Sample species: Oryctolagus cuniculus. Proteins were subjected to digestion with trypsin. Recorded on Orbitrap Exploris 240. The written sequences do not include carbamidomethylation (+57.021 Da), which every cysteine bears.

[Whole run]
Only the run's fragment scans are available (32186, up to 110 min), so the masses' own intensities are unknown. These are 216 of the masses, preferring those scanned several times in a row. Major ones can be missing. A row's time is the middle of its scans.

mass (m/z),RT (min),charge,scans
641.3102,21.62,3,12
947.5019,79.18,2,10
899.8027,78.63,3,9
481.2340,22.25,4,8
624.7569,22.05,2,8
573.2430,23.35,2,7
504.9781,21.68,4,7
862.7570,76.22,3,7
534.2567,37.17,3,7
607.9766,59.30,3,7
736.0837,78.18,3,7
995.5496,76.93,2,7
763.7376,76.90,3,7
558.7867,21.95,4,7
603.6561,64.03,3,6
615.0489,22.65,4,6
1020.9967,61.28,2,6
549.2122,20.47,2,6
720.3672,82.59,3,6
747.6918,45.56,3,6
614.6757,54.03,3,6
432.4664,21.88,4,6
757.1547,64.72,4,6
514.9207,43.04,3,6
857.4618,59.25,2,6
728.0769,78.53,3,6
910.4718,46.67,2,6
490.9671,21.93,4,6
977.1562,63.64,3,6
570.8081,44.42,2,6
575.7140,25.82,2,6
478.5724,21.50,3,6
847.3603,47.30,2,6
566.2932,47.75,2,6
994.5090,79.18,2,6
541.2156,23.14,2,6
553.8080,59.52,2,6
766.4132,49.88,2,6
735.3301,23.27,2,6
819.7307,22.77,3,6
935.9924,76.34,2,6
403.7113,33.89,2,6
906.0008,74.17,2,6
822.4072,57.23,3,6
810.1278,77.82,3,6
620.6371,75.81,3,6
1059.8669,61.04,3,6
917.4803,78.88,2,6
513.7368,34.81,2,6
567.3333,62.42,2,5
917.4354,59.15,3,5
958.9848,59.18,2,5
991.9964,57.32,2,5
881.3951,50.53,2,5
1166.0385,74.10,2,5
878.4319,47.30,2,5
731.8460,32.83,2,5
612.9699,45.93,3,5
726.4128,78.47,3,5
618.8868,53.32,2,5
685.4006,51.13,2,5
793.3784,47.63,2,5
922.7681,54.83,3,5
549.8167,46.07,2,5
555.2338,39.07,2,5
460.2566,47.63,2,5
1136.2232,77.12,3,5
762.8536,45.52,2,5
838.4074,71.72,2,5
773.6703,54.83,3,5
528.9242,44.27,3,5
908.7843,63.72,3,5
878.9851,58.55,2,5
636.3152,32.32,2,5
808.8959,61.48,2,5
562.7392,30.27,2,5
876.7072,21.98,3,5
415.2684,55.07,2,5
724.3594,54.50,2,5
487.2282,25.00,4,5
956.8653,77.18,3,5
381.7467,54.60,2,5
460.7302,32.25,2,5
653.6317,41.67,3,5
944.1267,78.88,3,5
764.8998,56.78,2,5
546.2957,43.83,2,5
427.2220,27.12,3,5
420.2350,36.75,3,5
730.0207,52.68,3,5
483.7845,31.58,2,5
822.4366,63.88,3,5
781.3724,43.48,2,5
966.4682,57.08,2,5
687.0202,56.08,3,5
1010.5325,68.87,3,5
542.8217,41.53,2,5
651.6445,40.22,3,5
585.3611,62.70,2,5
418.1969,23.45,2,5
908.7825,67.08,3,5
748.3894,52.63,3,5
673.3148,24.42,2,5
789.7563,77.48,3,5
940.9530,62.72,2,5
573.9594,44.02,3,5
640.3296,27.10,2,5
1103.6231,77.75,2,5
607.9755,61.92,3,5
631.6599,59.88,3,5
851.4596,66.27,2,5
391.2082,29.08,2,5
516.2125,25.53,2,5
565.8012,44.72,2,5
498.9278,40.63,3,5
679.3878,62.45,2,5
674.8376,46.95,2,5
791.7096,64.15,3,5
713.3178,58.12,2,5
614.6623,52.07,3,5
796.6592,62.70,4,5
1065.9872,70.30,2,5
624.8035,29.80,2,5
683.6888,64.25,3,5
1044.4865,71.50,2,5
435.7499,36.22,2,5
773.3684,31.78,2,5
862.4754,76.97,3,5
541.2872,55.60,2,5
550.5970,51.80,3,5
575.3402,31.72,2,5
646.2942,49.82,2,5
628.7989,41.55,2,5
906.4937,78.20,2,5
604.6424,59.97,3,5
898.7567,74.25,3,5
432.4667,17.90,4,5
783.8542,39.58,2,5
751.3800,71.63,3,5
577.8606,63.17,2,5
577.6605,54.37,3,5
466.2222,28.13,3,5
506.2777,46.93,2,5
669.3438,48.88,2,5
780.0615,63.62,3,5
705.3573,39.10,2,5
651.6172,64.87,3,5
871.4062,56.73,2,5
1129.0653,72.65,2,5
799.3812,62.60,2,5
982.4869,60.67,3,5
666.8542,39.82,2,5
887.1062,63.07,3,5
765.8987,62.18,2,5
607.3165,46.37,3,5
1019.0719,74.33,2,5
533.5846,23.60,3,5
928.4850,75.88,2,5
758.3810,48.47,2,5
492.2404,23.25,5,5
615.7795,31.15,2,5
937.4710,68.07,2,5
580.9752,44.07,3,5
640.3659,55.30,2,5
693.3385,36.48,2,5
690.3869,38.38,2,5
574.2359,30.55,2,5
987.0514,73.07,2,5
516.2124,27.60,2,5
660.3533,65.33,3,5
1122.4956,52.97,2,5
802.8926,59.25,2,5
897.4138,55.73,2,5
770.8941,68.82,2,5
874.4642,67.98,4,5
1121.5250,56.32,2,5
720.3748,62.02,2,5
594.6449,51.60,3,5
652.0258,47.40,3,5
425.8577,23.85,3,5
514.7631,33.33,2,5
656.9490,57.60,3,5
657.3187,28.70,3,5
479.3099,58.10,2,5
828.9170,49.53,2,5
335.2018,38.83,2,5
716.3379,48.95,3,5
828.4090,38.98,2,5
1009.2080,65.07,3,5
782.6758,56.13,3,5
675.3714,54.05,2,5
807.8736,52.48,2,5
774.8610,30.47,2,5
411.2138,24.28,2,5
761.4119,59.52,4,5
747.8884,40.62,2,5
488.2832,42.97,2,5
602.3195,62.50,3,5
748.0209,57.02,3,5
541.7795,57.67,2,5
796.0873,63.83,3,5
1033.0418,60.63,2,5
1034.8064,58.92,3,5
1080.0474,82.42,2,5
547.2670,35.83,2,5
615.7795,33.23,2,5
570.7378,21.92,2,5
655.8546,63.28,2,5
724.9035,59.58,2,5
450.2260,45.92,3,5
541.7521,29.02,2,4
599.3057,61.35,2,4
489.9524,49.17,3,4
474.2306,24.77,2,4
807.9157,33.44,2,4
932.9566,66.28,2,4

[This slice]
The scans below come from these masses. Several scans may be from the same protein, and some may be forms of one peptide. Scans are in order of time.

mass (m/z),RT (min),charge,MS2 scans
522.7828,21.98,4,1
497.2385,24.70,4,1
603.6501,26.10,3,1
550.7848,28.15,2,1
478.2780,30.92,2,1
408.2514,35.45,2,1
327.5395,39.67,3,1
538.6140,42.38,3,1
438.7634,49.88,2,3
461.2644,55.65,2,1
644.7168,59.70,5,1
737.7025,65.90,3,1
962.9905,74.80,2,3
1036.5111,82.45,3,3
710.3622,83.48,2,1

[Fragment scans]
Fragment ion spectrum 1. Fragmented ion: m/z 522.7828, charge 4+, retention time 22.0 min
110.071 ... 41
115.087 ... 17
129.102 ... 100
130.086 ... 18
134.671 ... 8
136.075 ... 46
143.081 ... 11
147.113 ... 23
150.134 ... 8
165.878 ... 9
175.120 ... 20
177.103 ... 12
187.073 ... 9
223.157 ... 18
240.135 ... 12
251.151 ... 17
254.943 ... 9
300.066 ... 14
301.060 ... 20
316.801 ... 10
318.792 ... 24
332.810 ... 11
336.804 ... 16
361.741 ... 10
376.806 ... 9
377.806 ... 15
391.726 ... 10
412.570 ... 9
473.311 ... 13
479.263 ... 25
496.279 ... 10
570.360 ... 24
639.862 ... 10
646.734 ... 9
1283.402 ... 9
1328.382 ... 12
Interpretation: HLLDQGEQDKPEKPPTKK
How sure: fairly confident, 90%
From: Calpastatin (CAST, P08855)
Annotation:
147.113: y1
473.311: y4
570.360: y5
251.151: b2
479.263: b4
240.135: b4++
129.102: y1-H2O
130.086: y1-NH3
639.862: y11-NH3++
223.157: a2
110.071: imm. H

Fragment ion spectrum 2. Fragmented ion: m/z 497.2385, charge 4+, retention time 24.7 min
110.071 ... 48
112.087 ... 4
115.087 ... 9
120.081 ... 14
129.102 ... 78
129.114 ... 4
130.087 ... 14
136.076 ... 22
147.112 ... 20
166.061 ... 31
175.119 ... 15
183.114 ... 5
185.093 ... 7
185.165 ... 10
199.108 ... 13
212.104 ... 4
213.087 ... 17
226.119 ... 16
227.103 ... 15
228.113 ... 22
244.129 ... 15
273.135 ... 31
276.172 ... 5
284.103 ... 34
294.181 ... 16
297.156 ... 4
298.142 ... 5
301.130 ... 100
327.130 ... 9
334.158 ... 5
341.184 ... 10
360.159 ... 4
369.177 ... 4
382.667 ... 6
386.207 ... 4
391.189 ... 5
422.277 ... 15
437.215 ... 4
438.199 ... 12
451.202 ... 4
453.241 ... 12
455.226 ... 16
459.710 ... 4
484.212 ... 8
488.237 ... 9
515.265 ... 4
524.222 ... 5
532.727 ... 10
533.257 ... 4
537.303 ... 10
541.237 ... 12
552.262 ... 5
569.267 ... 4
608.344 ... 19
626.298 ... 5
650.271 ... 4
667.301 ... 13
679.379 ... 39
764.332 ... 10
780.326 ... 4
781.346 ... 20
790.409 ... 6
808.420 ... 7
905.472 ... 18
Interpretation: YHPDKNPDNPEAADKFK
How sure: confident, 99%
From: DnaJ homolog subfamily C member 5 (DNAJC5, A0A5F9CSJ3)
Annotation:
147.112: y1
294.181: y2
422.277: y3
537.303: y4
608.344: y5
679.379: y6
808.420: y7
905.472: y8
453.241: y8++
301.130: b2
541.237: b9++
129.102: y1-H2O
130.087: y1-NH3
276.172: y2-H2O
790.409: y7-H2O
532.727: b9-NH3++
273.135: a2
185.093: internal-PD-CO
199.108: internal-PE-CO
212.104: internal-NP
213.087: internal-PD
227.103: internal-PE
244.129: internal-DK
298.142: internal-PEA
327.130: internal-NPD
341.184: internal-PDK
369.177: internal-PEAA
455.226: internal-PDKN
667.301: internal-PDKNPD
110.071: imm. H
120.081: imm. F
136.076: imm. Y

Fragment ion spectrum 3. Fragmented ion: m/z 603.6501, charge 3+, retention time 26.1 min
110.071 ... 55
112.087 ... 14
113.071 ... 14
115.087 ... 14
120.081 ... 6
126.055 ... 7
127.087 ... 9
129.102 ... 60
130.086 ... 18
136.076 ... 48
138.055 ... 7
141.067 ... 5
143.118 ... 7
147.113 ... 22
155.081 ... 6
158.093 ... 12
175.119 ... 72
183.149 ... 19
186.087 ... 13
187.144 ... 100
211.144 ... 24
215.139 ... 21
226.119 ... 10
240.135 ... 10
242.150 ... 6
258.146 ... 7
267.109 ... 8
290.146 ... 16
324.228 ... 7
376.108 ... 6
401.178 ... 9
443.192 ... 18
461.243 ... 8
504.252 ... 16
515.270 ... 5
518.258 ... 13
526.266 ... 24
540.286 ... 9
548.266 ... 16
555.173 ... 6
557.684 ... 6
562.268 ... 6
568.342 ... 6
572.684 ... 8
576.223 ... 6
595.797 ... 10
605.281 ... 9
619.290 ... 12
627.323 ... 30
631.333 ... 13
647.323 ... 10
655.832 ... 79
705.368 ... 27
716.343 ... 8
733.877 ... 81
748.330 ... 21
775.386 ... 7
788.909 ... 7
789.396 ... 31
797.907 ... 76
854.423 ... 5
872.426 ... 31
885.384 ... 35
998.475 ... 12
Interpretation: TLQGVGPQRPGQEQASR
How sure: confident, 99%
From: Phosphatase domain containing paladin 1 (PALD1, G1TVJ8)
Annotation:
175.119: y1
461.243: y4
872.426: y8
627.323: y11++
655.832: y12++
705.368: y13++
733.877: y14++
797.907: y15++
215.139: b2
158.093: y1-NH3
647.323: y12-NH3++
788.909: y15-H2O++
789.396: y15-NH3++
187.144: a2
127.087: internal-GP-CO
155.081: internal-GP
186.087: internal-QG
226.119: internal-PQ
242.150: internal-LQ
443.192: internal-GQEQ
112.087: imm. R-NH3

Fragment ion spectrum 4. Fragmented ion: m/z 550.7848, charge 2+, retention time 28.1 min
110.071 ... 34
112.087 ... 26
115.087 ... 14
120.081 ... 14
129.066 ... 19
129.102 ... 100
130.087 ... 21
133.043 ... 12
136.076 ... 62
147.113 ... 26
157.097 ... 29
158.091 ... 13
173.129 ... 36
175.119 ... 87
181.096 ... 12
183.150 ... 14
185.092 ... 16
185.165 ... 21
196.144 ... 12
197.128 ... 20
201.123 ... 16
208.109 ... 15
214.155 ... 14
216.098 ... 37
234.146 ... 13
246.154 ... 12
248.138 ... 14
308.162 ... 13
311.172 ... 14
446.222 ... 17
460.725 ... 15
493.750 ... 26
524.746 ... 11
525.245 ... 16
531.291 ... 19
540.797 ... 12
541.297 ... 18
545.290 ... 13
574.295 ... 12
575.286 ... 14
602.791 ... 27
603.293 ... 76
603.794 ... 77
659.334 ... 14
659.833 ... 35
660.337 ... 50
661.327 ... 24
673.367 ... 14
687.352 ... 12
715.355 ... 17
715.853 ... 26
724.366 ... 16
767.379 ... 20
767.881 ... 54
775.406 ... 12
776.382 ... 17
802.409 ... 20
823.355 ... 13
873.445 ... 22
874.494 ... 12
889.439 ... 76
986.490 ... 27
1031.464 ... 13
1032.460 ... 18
Interpretation: NPLTAASPDSK
How sure: fairly confident, 90%
From: Tubulin-specific chaperone E (TBCE, G1TDT3)
Annotation:
147.113: y1
234.146: y2
446.222: y4
776.382: y8
129.102: y1-H2O
130.087: y1-NH3
308.162: b3-NH3

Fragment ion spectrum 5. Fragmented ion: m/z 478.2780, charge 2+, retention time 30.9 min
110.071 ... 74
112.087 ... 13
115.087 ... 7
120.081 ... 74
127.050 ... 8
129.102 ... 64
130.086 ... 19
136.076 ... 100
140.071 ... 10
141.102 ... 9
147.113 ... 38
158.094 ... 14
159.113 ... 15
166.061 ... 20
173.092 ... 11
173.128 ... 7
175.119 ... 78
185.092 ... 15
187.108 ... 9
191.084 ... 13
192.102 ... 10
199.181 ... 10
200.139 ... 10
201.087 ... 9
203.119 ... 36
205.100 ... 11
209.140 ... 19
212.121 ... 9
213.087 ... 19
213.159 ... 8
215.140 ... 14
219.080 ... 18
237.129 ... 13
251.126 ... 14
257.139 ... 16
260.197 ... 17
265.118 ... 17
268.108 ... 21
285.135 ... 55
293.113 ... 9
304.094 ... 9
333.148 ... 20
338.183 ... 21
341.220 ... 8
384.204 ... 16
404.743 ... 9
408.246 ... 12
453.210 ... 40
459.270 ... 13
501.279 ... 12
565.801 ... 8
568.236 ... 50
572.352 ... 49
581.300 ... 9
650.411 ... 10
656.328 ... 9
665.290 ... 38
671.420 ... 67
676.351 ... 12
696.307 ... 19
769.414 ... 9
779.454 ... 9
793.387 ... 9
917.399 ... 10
Interpretation: FHVLVANR
How sure: confident, 99%
From: Target of myb1 like 2 membrane trafficking protein (TOM1L2, G1SLM2)
Annotation:
175.119: y1
459.270: y4
572.352: y5
671.420: y6
404.743: y7++
285.135: b2
384.204: b3
158.094: y1-NH3
257.139: a2
110.071: imm. H
112.087: imm. R-NH3
120.081: imm. F

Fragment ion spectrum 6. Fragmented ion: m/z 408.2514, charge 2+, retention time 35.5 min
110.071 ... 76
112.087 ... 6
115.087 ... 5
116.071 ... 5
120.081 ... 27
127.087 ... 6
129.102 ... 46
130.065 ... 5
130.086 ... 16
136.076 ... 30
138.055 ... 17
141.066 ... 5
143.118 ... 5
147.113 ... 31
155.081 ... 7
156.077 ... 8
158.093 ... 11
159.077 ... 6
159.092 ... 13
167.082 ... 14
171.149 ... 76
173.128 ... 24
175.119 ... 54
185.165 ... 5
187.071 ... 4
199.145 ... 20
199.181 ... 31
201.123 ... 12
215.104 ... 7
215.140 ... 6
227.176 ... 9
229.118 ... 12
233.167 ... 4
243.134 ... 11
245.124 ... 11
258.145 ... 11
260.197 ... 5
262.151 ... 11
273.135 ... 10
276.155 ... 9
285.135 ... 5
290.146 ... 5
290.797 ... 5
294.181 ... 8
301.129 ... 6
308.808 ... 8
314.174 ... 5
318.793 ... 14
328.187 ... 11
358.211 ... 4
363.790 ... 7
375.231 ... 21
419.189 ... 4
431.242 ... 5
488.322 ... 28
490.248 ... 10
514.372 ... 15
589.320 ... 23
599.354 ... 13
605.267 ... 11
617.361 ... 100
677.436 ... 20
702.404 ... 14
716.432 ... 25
Interpretation: VVELISR
How sure: confident, 99%
From: Target of myb1 like 2 membrane trafficking protein (TOM1L2, G1SLM2)
Annotation:
175.119: y1
262.151: y2
375.231: y3
488.322: y4
617.361: y5
716.432: y6
199.145: b2
328.187: b3
158.093: y1-NH3
245.124: y2-NH3
358.211: y3-NH3
599.354: y5-H2O
171.149: a2
112.087: imm. R-NH3

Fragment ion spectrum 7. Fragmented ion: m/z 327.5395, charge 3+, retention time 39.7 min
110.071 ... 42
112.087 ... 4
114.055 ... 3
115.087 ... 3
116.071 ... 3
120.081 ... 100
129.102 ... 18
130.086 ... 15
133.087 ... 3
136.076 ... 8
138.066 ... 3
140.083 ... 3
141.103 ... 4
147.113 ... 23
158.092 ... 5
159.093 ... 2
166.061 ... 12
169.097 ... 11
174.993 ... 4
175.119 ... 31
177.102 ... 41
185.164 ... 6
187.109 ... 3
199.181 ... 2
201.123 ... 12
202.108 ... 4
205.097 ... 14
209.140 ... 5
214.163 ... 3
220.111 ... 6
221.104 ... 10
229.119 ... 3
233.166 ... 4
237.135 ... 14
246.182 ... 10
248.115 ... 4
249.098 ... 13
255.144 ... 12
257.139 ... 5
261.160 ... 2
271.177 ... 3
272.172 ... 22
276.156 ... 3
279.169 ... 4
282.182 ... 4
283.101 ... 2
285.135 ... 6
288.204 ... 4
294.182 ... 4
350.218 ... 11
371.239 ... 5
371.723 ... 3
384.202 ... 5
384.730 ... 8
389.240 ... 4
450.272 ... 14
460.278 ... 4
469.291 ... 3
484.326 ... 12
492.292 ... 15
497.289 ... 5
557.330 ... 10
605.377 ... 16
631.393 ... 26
Interpretation: IVHFIVPR
How sure: confident, 99%
From: Myotubularin related protein 6 (MTMR6, G1T4H6)
Annotation:
175.119: y1
272.172: y2
371.239: y3
484.326: y4
631.393: y5
384.730: y6++
350.218: b3
497.289: b4
158.092: y1-NH3
255.144: y2-NH3
185.164: a2
469.291: a4
209.140: internal-VH-CO
233.166: internal-FI-CO
237.135: internal-VH
257.139: internal-HF-CO
261.160: internal-FI
285.135: internal-HF
384.202: internal-VHF
110.071: imm. H
112.087: imm. R-NH3
120.081: imm. F

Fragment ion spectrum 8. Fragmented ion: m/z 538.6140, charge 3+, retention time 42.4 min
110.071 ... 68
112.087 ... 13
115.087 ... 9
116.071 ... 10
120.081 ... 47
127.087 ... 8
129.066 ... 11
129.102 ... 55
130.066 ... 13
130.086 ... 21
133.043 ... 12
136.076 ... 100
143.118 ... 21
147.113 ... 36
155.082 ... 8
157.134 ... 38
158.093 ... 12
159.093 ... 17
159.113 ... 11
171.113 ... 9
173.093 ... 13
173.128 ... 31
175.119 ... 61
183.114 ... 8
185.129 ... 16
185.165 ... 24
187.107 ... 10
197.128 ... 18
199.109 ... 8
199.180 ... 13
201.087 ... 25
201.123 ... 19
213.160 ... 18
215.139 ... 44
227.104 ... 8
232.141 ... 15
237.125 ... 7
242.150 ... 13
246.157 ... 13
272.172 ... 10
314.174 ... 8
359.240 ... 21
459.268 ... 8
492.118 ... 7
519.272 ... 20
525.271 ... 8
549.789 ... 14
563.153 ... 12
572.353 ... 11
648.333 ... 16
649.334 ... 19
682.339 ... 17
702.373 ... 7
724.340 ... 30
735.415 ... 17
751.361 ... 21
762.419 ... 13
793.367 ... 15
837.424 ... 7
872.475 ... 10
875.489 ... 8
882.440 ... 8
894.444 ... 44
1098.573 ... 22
Interpretation: LSDVTPEHYLVQGR
How sure: confident, 99%
From: Phosphatase domain containing paladin 1 (PALD1, G1TVJ8)
Annotation:
175.119: y1
232.141: y2
459.268: y4
572.353: y5
735.415: y6
872.475: y7
1098.573: y9
549.789: y9++
201.123: b2
158.093: y1-NH3
183.114: b2-H2O
173.128: a2
110.071: imm. H
112.087: imm. R-NH3
136.076: imm. Y

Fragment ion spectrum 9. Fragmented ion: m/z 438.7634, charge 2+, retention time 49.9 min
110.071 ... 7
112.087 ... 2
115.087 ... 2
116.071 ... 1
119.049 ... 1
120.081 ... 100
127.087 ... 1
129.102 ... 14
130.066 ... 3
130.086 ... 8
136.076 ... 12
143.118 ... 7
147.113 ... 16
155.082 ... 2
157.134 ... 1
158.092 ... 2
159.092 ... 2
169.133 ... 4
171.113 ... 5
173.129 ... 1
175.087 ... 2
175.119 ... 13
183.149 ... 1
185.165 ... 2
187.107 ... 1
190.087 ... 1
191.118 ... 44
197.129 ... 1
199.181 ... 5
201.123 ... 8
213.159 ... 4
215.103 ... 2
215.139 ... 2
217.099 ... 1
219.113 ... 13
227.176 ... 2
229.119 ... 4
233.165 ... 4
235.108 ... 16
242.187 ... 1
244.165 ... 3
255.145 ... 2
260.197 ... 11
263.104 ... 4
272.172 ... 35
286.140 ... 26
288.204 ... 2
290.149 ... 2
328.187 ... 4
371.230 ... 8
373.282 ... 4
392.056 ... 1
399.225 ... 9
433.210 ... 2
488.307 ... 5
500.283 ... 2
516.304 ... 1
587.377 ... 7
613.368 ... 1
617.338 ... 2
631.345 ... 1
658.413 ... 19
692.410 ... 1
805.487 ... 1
Interpretation: AFAVDIIK
How sure: confident, 99%
From: inorganic diphosphatase (PPA1, G1TAP1)
Annotation:
147.113: y1
260.197: y2
373.282: y3
488.307: y4
587.377: y5
658.413: y6
805.487: y7
219.113: b2
290.149: b3
617.338: b6
129.102: y1-H2O
130.086: y1-NH3
242.187: y2-H2O
191.118: a2
143.118: internal-AV-CO
171.113: internal-AV
187.107: internal-VD-CO
199.181: internal-II-CO
201.123: internal-DI-CO
215.103: internal-VD
227.176: internal-II
229.119: internal-DI
286.140: internal-AVD
328.187: internal-VDI
399.225: internal-AVDI
433.210: internal-FAVD
120.081: imm. F

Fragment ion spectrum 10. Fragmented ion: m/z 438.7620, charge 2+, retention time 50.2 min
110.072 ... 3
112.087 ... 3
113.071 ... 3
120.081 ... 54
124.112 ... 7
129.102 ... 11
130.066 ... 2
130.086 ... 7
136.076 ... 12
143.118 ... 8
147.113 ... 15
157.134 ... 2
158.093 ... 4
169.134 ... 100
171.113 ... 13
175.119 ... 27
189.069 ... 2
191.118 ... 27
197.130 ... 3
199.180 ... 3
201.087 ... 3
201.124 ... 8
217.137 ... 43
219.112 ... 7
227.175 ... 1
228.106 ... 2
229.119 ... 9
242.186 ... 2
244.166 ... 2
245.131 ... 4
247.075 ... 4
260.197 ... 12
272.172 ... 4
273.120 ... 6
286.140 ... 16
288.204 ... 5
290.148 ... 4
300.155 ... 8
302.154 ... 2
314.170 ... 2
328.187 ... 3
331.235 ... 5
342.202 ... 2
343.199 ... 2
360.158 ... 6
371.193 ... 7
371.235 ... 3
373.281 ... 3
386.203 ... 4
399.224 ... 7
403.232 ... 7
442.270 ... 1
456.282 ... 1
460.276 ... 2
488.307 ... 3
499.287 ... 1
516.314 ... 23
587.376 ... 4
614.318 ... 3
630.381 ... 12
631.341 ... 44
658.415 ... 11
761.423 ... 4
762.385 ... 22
The same precursor as scan 9 and at about the same time. Shared peaks include scan 9's b2, b3, y1, y2, y3, y4, y5 and y6.
Interpretation: AFAVDIIK
How sure: confident, 99%
From: inorganic diphosphatase (PPA1, G1TAP1)
Annotation:
147.113: y1
260.197: y2
373.281: y3
488.307: y4
587.376: y5
658.415: y6
219.112: b2
290.148: b3
129.102: y1-H2O
130.086: y1-NH3
242.186: y2-H2O
191.118: a2
286.140: internal-AVD
328.187: internal-VDI
342.202: internal-DII
399.224: internal-AVDI
120.081: imm. F
Looks chimeric with: LMDLLDR, charge 2, m/z 438.24; its peaks: y1 175.119, b2 245.131, b3 360.158, y3 403.232, y4 516.314, y5 631.341, y6 762.385

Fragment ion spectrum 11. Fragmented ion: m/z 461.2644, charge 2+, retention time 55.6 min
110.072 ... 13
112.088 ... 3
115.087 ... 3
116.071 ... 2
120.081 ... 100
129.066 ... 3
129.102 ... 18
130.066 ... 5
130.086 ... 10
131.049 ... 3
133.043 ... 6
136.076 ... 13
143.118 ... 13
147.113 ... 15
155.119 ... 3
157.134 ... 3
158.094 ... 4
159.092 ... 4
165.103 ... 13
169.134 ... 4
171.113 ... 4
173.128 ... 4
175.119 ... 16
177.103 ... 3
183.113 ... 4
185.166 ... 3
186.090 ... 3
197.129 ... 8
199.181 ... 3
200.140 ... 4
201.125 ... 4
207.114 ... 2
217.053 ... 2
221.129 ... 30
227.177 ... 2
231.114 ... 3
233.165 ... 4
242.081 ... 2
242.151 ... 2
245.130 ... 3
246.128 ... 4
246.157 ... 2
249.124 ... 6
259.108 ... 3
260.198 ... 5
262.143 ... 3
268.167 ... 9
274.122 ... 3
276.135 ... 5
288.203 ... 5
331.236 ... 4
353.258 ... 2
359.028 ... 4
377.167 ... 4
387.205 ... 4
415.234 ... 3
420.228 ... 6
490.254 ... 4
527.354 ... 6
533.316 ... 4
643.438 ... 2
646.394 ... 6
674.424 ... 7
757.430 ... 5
Interpretation: FQLLCLK
How sure: confident, 99%
From: Tubulin-specific chaperone E (TBCE, G1TDT3)
Annotation:
147.113: y1
260.198: y2
420.228: y3
533.316: y4
646.394: y5
276.135: b2
129.102: y1-H2O
130.086: y1-NH3
757.430: y6-NH3
259.108: b2-NH3
387.205: internal-LLC
120.081: imm. F
133.043: imm. C(cam)

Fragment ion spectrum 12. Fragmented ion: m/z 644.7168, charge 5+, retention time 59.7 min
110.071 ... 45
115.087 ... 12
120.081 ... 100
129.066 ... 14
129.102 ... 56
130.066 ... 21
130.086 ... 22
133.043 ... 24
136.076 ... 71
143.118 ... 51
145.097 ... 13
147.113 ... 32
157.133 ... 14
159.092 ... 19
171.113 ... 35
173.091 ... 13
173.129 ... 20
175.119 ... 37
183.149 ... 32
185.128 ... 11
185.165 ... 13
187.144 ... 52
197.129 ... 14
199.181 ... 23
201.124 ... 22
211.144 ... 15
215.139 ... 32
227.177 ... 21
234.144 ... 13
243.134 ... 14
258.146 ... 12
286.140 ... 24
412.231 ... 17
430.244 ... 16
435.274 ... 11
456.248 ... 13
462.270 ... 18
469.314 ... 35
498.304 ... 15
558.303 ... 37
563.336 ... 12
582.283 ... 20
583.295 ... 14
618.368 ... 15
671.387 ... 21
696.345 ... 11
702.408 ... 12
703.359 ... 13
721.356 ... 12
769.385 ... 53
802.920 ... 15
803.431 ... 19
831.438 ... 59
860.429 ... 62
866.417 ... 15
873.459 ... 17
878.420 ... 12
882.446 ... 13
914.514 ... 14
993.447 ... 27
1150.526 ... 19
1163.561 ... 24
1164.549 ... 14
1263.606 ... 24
Interpretation: AVVDALPPPCESACTIPTDVDKWFHHQK via the M+1 peak
How sure: fairly confident, 90%
From: inorganic diphosphatase (PPA1, G1TAP1)
Annotation:
147.113: y1
412.231: y3
696.345: y5
882.446: y6
769.385: y12++
171.113: b2
456.248: b5
129.102: y1-H2O
130.086: y1-NH3
258.146: y2-NH3
143.118: a2
286.140: internal-VDA
110.071: imm. H
120.081: imm. F
133.043: imm. C(cam)
159.092: imm. W

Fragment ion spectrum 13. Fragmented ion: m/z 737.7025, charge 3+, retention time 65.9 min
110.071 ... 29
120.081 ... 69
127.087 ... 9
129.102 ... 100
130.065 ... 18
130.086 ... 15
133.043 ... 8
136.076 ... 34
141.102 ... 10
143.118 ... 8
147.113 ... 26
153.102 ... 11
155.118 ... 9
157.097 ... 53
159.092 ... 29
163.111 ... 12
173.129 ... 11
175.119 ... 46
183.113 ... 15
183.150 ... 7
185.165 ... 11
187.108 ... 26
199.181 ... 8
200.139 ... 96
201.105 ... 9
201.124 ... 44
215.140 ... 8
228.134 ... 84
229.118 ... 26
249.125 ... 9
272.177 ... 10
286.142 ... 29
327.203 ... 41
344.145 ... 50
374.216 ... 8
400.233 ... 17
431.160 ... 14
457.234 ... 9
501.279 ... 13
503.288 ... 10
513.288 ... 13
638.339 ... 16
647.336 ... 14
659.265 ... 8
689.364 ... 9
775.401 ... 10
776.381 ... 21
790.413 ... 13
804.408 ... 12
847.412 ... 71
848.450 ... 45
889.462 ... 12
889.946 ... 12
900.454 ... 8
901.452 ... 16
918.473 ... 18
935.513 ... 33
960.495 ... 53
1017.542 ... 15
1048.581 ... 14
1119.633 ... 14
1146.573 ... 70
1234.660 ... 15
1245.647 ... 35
Interpretation: GVEFPMSDLDALSPIHTPQR via the M+1 peak
How sure: confident, 99%
From: Target of myb1 like 2 membrane trafficking protein (TOM1L2, G1SLM2)
Annotation:
175.119: y1
400.233: y3
501.279: y4
638.339: y5
935.513: y8
1048.581: y9
1119.633: y10
1234.660: y11
775.401: y14++
889.462: y16++
157.097: b2
286.142: b3
918.473: y8-NH3
129.102: a2
344.145: internal-DLD
431.160: internal-PMSD
110.071: imm. H
120.081: imm. F

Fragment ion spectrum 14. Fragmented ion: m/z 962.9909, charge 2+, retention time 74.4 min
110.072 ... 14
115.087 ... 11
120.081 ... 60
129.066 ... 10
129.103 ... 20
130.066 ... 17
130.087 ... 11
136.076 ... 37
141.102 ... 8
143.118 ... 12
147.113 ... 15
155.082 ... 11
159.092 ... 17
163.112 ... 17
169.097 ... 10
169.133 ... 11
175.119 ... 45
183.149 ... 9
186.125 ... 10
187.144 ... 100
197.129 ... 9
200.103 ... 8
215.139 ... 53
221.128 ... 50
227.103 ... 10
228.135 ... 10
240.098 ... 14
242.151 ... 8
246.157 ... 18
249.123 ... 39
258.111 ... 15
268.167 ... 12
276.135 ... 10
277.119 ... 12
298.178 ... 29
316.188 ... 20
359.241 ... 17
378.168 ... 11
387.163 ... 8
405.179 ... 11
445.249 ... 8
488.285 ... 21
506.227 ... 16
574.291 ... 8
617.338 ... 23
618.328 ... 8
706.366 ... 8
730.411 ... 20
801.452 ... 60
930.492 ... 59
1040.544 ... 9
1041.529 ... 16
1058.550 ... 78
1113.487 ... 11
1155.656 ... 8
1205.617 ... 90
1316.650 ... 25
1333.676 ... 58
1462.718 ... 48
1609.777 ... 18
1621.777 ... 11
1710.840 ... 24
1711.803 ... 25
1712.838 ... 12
Interpretation: TITFEQFQEALEELAR
How sure: confident, 99%
From: Tubulin polymerization promoting protein (TPPP, G1SIX4)
Annotation:
175.119: y1
246.157: y2
359.241: y3
488.285: y4
730.411: y6
801.452: y7
930.492: y8
1058.550: y9
1205.617: y10
1333.676: y11
1462.718: y12
1609.777: y13
1710.840: y14
215.139: b2
316.188: b3
1040.544: y9-H2O
1041.529: y9-NH3
1316.650: y11-NH3
197.129: b2-H2O
298.178: b3-H2O
445.249: b4-H2O
574.291: b5-H2O
187.144: a2
221.128: internal-TF-CO
240.098: internal-EQ-H2O
249.123: internal-TF
258.111: internal-EQ
276.135: internal-QF
277.119: internal-FE
378.168: internal-TFE
405.179: internal-FEQ
506.227: internal-TFEQ
120.081: imm. F

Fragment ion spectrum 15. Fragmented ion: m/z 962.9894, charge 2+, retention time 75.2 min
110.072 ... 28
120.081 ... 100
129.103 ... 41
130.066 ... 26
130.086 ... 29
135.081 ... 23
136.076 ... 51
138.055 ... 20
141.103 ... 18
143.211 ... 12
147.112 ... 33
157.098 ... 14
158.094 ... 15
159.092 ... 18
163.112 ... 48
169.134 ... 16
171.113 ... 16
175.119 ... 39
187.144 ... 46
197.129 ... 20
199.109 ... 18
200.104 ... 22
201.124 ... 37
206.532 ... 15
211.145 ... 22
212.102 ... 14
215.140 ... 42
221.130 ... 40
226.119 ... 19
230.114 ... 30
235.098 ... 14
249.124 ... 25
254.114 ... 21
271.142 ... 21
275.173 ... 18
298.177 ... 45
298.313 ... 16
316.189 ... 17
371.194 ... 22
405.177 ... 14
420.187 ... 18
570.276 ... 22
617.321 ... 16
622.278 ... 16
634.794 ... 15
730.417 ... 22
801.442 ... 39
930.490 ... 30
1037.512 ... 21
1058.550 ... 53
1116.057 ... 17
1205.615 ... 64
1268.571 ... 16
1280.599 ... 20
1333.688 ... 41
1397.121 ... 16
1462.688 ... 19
The same precursor as scan 14. The peaks in common include that scan's y1, y6, y7, y8, y9, y10, y11 and y12.
Interpretation: TITFEQFQEALEELAR
How sure: confident, 99%
From: Tubulin polymerization promoting protein (TPPP, G1SIX4)
Annotation:
175.119: y1
617.321: y5
730.417: y6
801.442: y7
930.490: y8
1058.550: y9
1205.615: y10
1333.688: y11
1462.688: y12
215.140: b2
316.189: b3
158.094: y1-NH3
197.129: b2-H2O
298.177: b3-H2O
187.144: a2
405.177: internal-FEQ
120.081: imm. F

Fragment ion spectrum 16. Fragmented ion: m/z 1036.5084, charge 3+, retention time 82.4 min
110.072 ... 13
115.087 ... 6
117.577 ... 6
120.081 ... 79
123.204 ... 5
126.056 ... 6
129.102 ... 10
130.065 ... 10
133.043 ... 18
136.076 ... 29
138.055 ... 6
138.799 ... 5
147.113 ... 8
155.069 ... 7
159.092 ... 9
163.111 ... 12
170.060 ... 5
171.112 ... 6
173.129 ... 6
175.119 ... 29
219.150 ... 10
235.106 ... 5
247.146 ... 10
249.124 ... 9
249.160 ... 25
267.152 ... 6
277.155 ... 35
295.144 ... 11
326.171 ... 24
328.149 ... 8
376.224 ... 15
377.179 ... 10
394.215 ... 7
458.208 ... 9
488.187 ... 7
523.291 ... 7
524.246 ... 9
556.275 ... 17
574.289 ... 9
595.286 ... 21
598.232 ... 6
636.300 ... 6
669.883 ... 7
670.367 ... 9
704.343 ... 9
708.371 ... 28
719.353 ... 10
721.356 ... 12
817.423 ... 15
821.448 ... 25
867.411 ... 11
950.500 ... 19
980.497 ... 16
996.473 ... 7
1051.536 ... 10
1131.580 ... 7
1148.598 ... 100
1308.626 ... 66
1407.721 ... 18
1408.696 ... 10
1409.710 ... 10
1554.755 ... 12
Interpretation: YIVFFFYPLDFTFVCPTEIIAFSDR
How sure: confident, 99%
From: Peroxiredoxin-1 (PRDX1, G1SQ02)
Annotation:
175.119: y1
377.179: y3
524.246: y4
595.286: y5
708.371: y6
821.448: y7
950.500: y8
1051.536: y9
1148.598: y10
1308.626: y11
1407.721: y12
704.343: y12++
1554.755: y13
277.155: b2
376.224: b3
523.291: b4
670.367: b5
817.423: b6
980.497: b7
1131.580: y10-NH3
249.160: a2
219.150: internal-VF-CO
235.106: internal-FS
247.146: internal-VF
249.124: internal-FT
267.152: internal-FF-CO
295.144: internal-FF
326.171: internal-PLD
328.149: internal-PTE
394.215: internal-VFF
458.208: internal-FFY
574.289: internal-PLDFT
721.356: internal-PLDFTF
120.081: imm. F
133.043: imm. C(cam)
136.076: imm. Y

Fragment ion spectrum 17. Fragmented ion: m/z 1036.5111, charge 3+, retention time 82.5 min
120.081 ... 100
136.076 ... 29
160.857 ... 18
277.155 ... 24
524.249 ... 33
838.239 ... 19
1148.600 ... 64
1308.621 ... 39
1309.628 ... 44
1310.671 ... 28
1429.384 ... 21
Same precursor as scan 16 and at about the same time. The peaks in common include that scan's b2, y4, y10 and y11.
Interpretation: YIVFFFYPLDFTFVCPTEIIAFSDR
How sure: tentative, 60%
From: Peroxiredoxin-1 (PRDX1, G1SQ02), if the peptide is right
Annotation:
524.249: y4
1148.600: y10
1308.621: y11
277.155: b2
120.081: imm. F
136.076: imm. Y
1309.628: y11 13C

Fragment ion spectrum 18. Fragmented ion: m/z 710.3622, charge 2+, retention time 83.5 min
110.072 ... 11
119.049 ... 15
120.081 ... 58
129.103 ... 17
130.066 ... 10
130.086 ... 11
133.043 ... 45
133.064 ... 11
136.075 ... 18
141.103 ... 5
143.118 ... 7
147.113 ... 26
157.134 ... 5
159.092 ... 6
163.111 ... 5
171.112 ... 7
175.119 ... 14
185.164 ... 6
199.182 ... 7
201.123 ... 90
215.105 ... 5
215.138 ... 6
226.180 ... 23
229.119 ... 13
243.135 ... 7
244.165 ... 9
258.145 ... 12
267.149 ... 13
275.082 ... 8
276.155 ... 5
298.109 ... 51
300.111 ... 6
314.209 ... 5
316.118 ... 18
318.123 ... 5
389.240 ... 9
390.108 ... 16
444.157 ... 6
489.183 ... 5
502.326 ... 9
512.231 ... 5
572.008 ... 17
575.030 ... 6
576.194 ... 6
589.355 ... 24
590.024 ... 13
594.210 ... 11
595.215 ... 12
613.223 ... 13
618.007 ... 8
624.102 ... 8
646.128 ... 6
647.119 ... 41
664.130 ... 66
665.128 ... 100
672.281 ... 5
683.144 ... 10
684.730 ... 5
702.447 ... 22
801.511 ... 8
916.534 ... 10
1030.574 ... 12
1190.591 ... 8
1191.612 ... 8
Interpretation: unidentified
Some peaks fit a peptide that may have been co-isolated: DICNDVLSLLEK, charge 2, m/z 709.86; its peaks: y1 147.113, b2 229.119, y2 276.155, y3 389.240, y4 502.326, y5 589.355, y7 801.511, y8 916.534, y9 1030.574

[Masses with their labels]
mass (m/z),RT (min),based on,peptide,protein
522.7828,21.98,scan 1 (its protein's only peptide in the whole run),HLLDQGEQDKPEKPPTKK,CAST (rests on one peptide)
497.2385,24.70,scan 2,YHPDKNPDNPEAADKFK,DNAJC5
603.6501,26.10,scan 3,TLQGVGPQRPGQEQASR,PALD1
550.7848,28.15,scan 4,NPLTAASPDSK,TBCE
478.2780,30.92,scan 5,FHVLVANR,TOM1L2
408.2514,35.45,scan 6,VVELISR,TOM1L2
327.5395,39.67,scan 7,IVHFIVPR,MTMR6
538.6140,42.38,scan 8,LSDVTPEHYLVQGR,PALD1
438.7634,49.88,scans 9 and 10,AFAVDIIK,PPA1
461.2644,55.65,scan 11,FQLLCLK,TBCE
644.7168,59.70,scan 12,AVVDALPPPCESACTIPTDVDKWFHHQK via the M+1 peak,PPA1
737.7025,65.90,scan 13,GVEFPMSDLDALSPIHTPQR via the M+1 peak,TOM1L2
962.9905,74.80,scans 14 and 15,TITFEQFQEALEELAR,TPPP
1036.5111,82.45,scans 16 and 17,YIVFFFYPLDFTFVCPTEIIAFSDR,PRDX1
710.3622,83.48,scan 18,unknown,-

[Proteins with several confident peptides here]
- Scans 3 and 8: 2 peptides of Phosphatase domain containing paladin 1 (PALD1, G1TVJ8). These scans cover residues 85-98 and 394-410 of its 810 residues.
- Scans 4 and 11: 2 peptides of Tubulin-specific chaperone E (TBCE, G1TDT3). These scans cover residues 343-353 and 422-428 of its 531 residues.
- Scans 5, 6 and 13: 3 peptides of Target of myb1 like 2 membrane trafficking protein (TOM1L2, G1SLM2). These scans cover residues 52-59, 115-134 and 239-245 of its 560 residues.
- Scans 9, 10 and 12: 2 peptides of inorganic diphosphatase (PPA1, G1TAP1). These scans cover residues 197-204 and 244-271 of its 272 residues.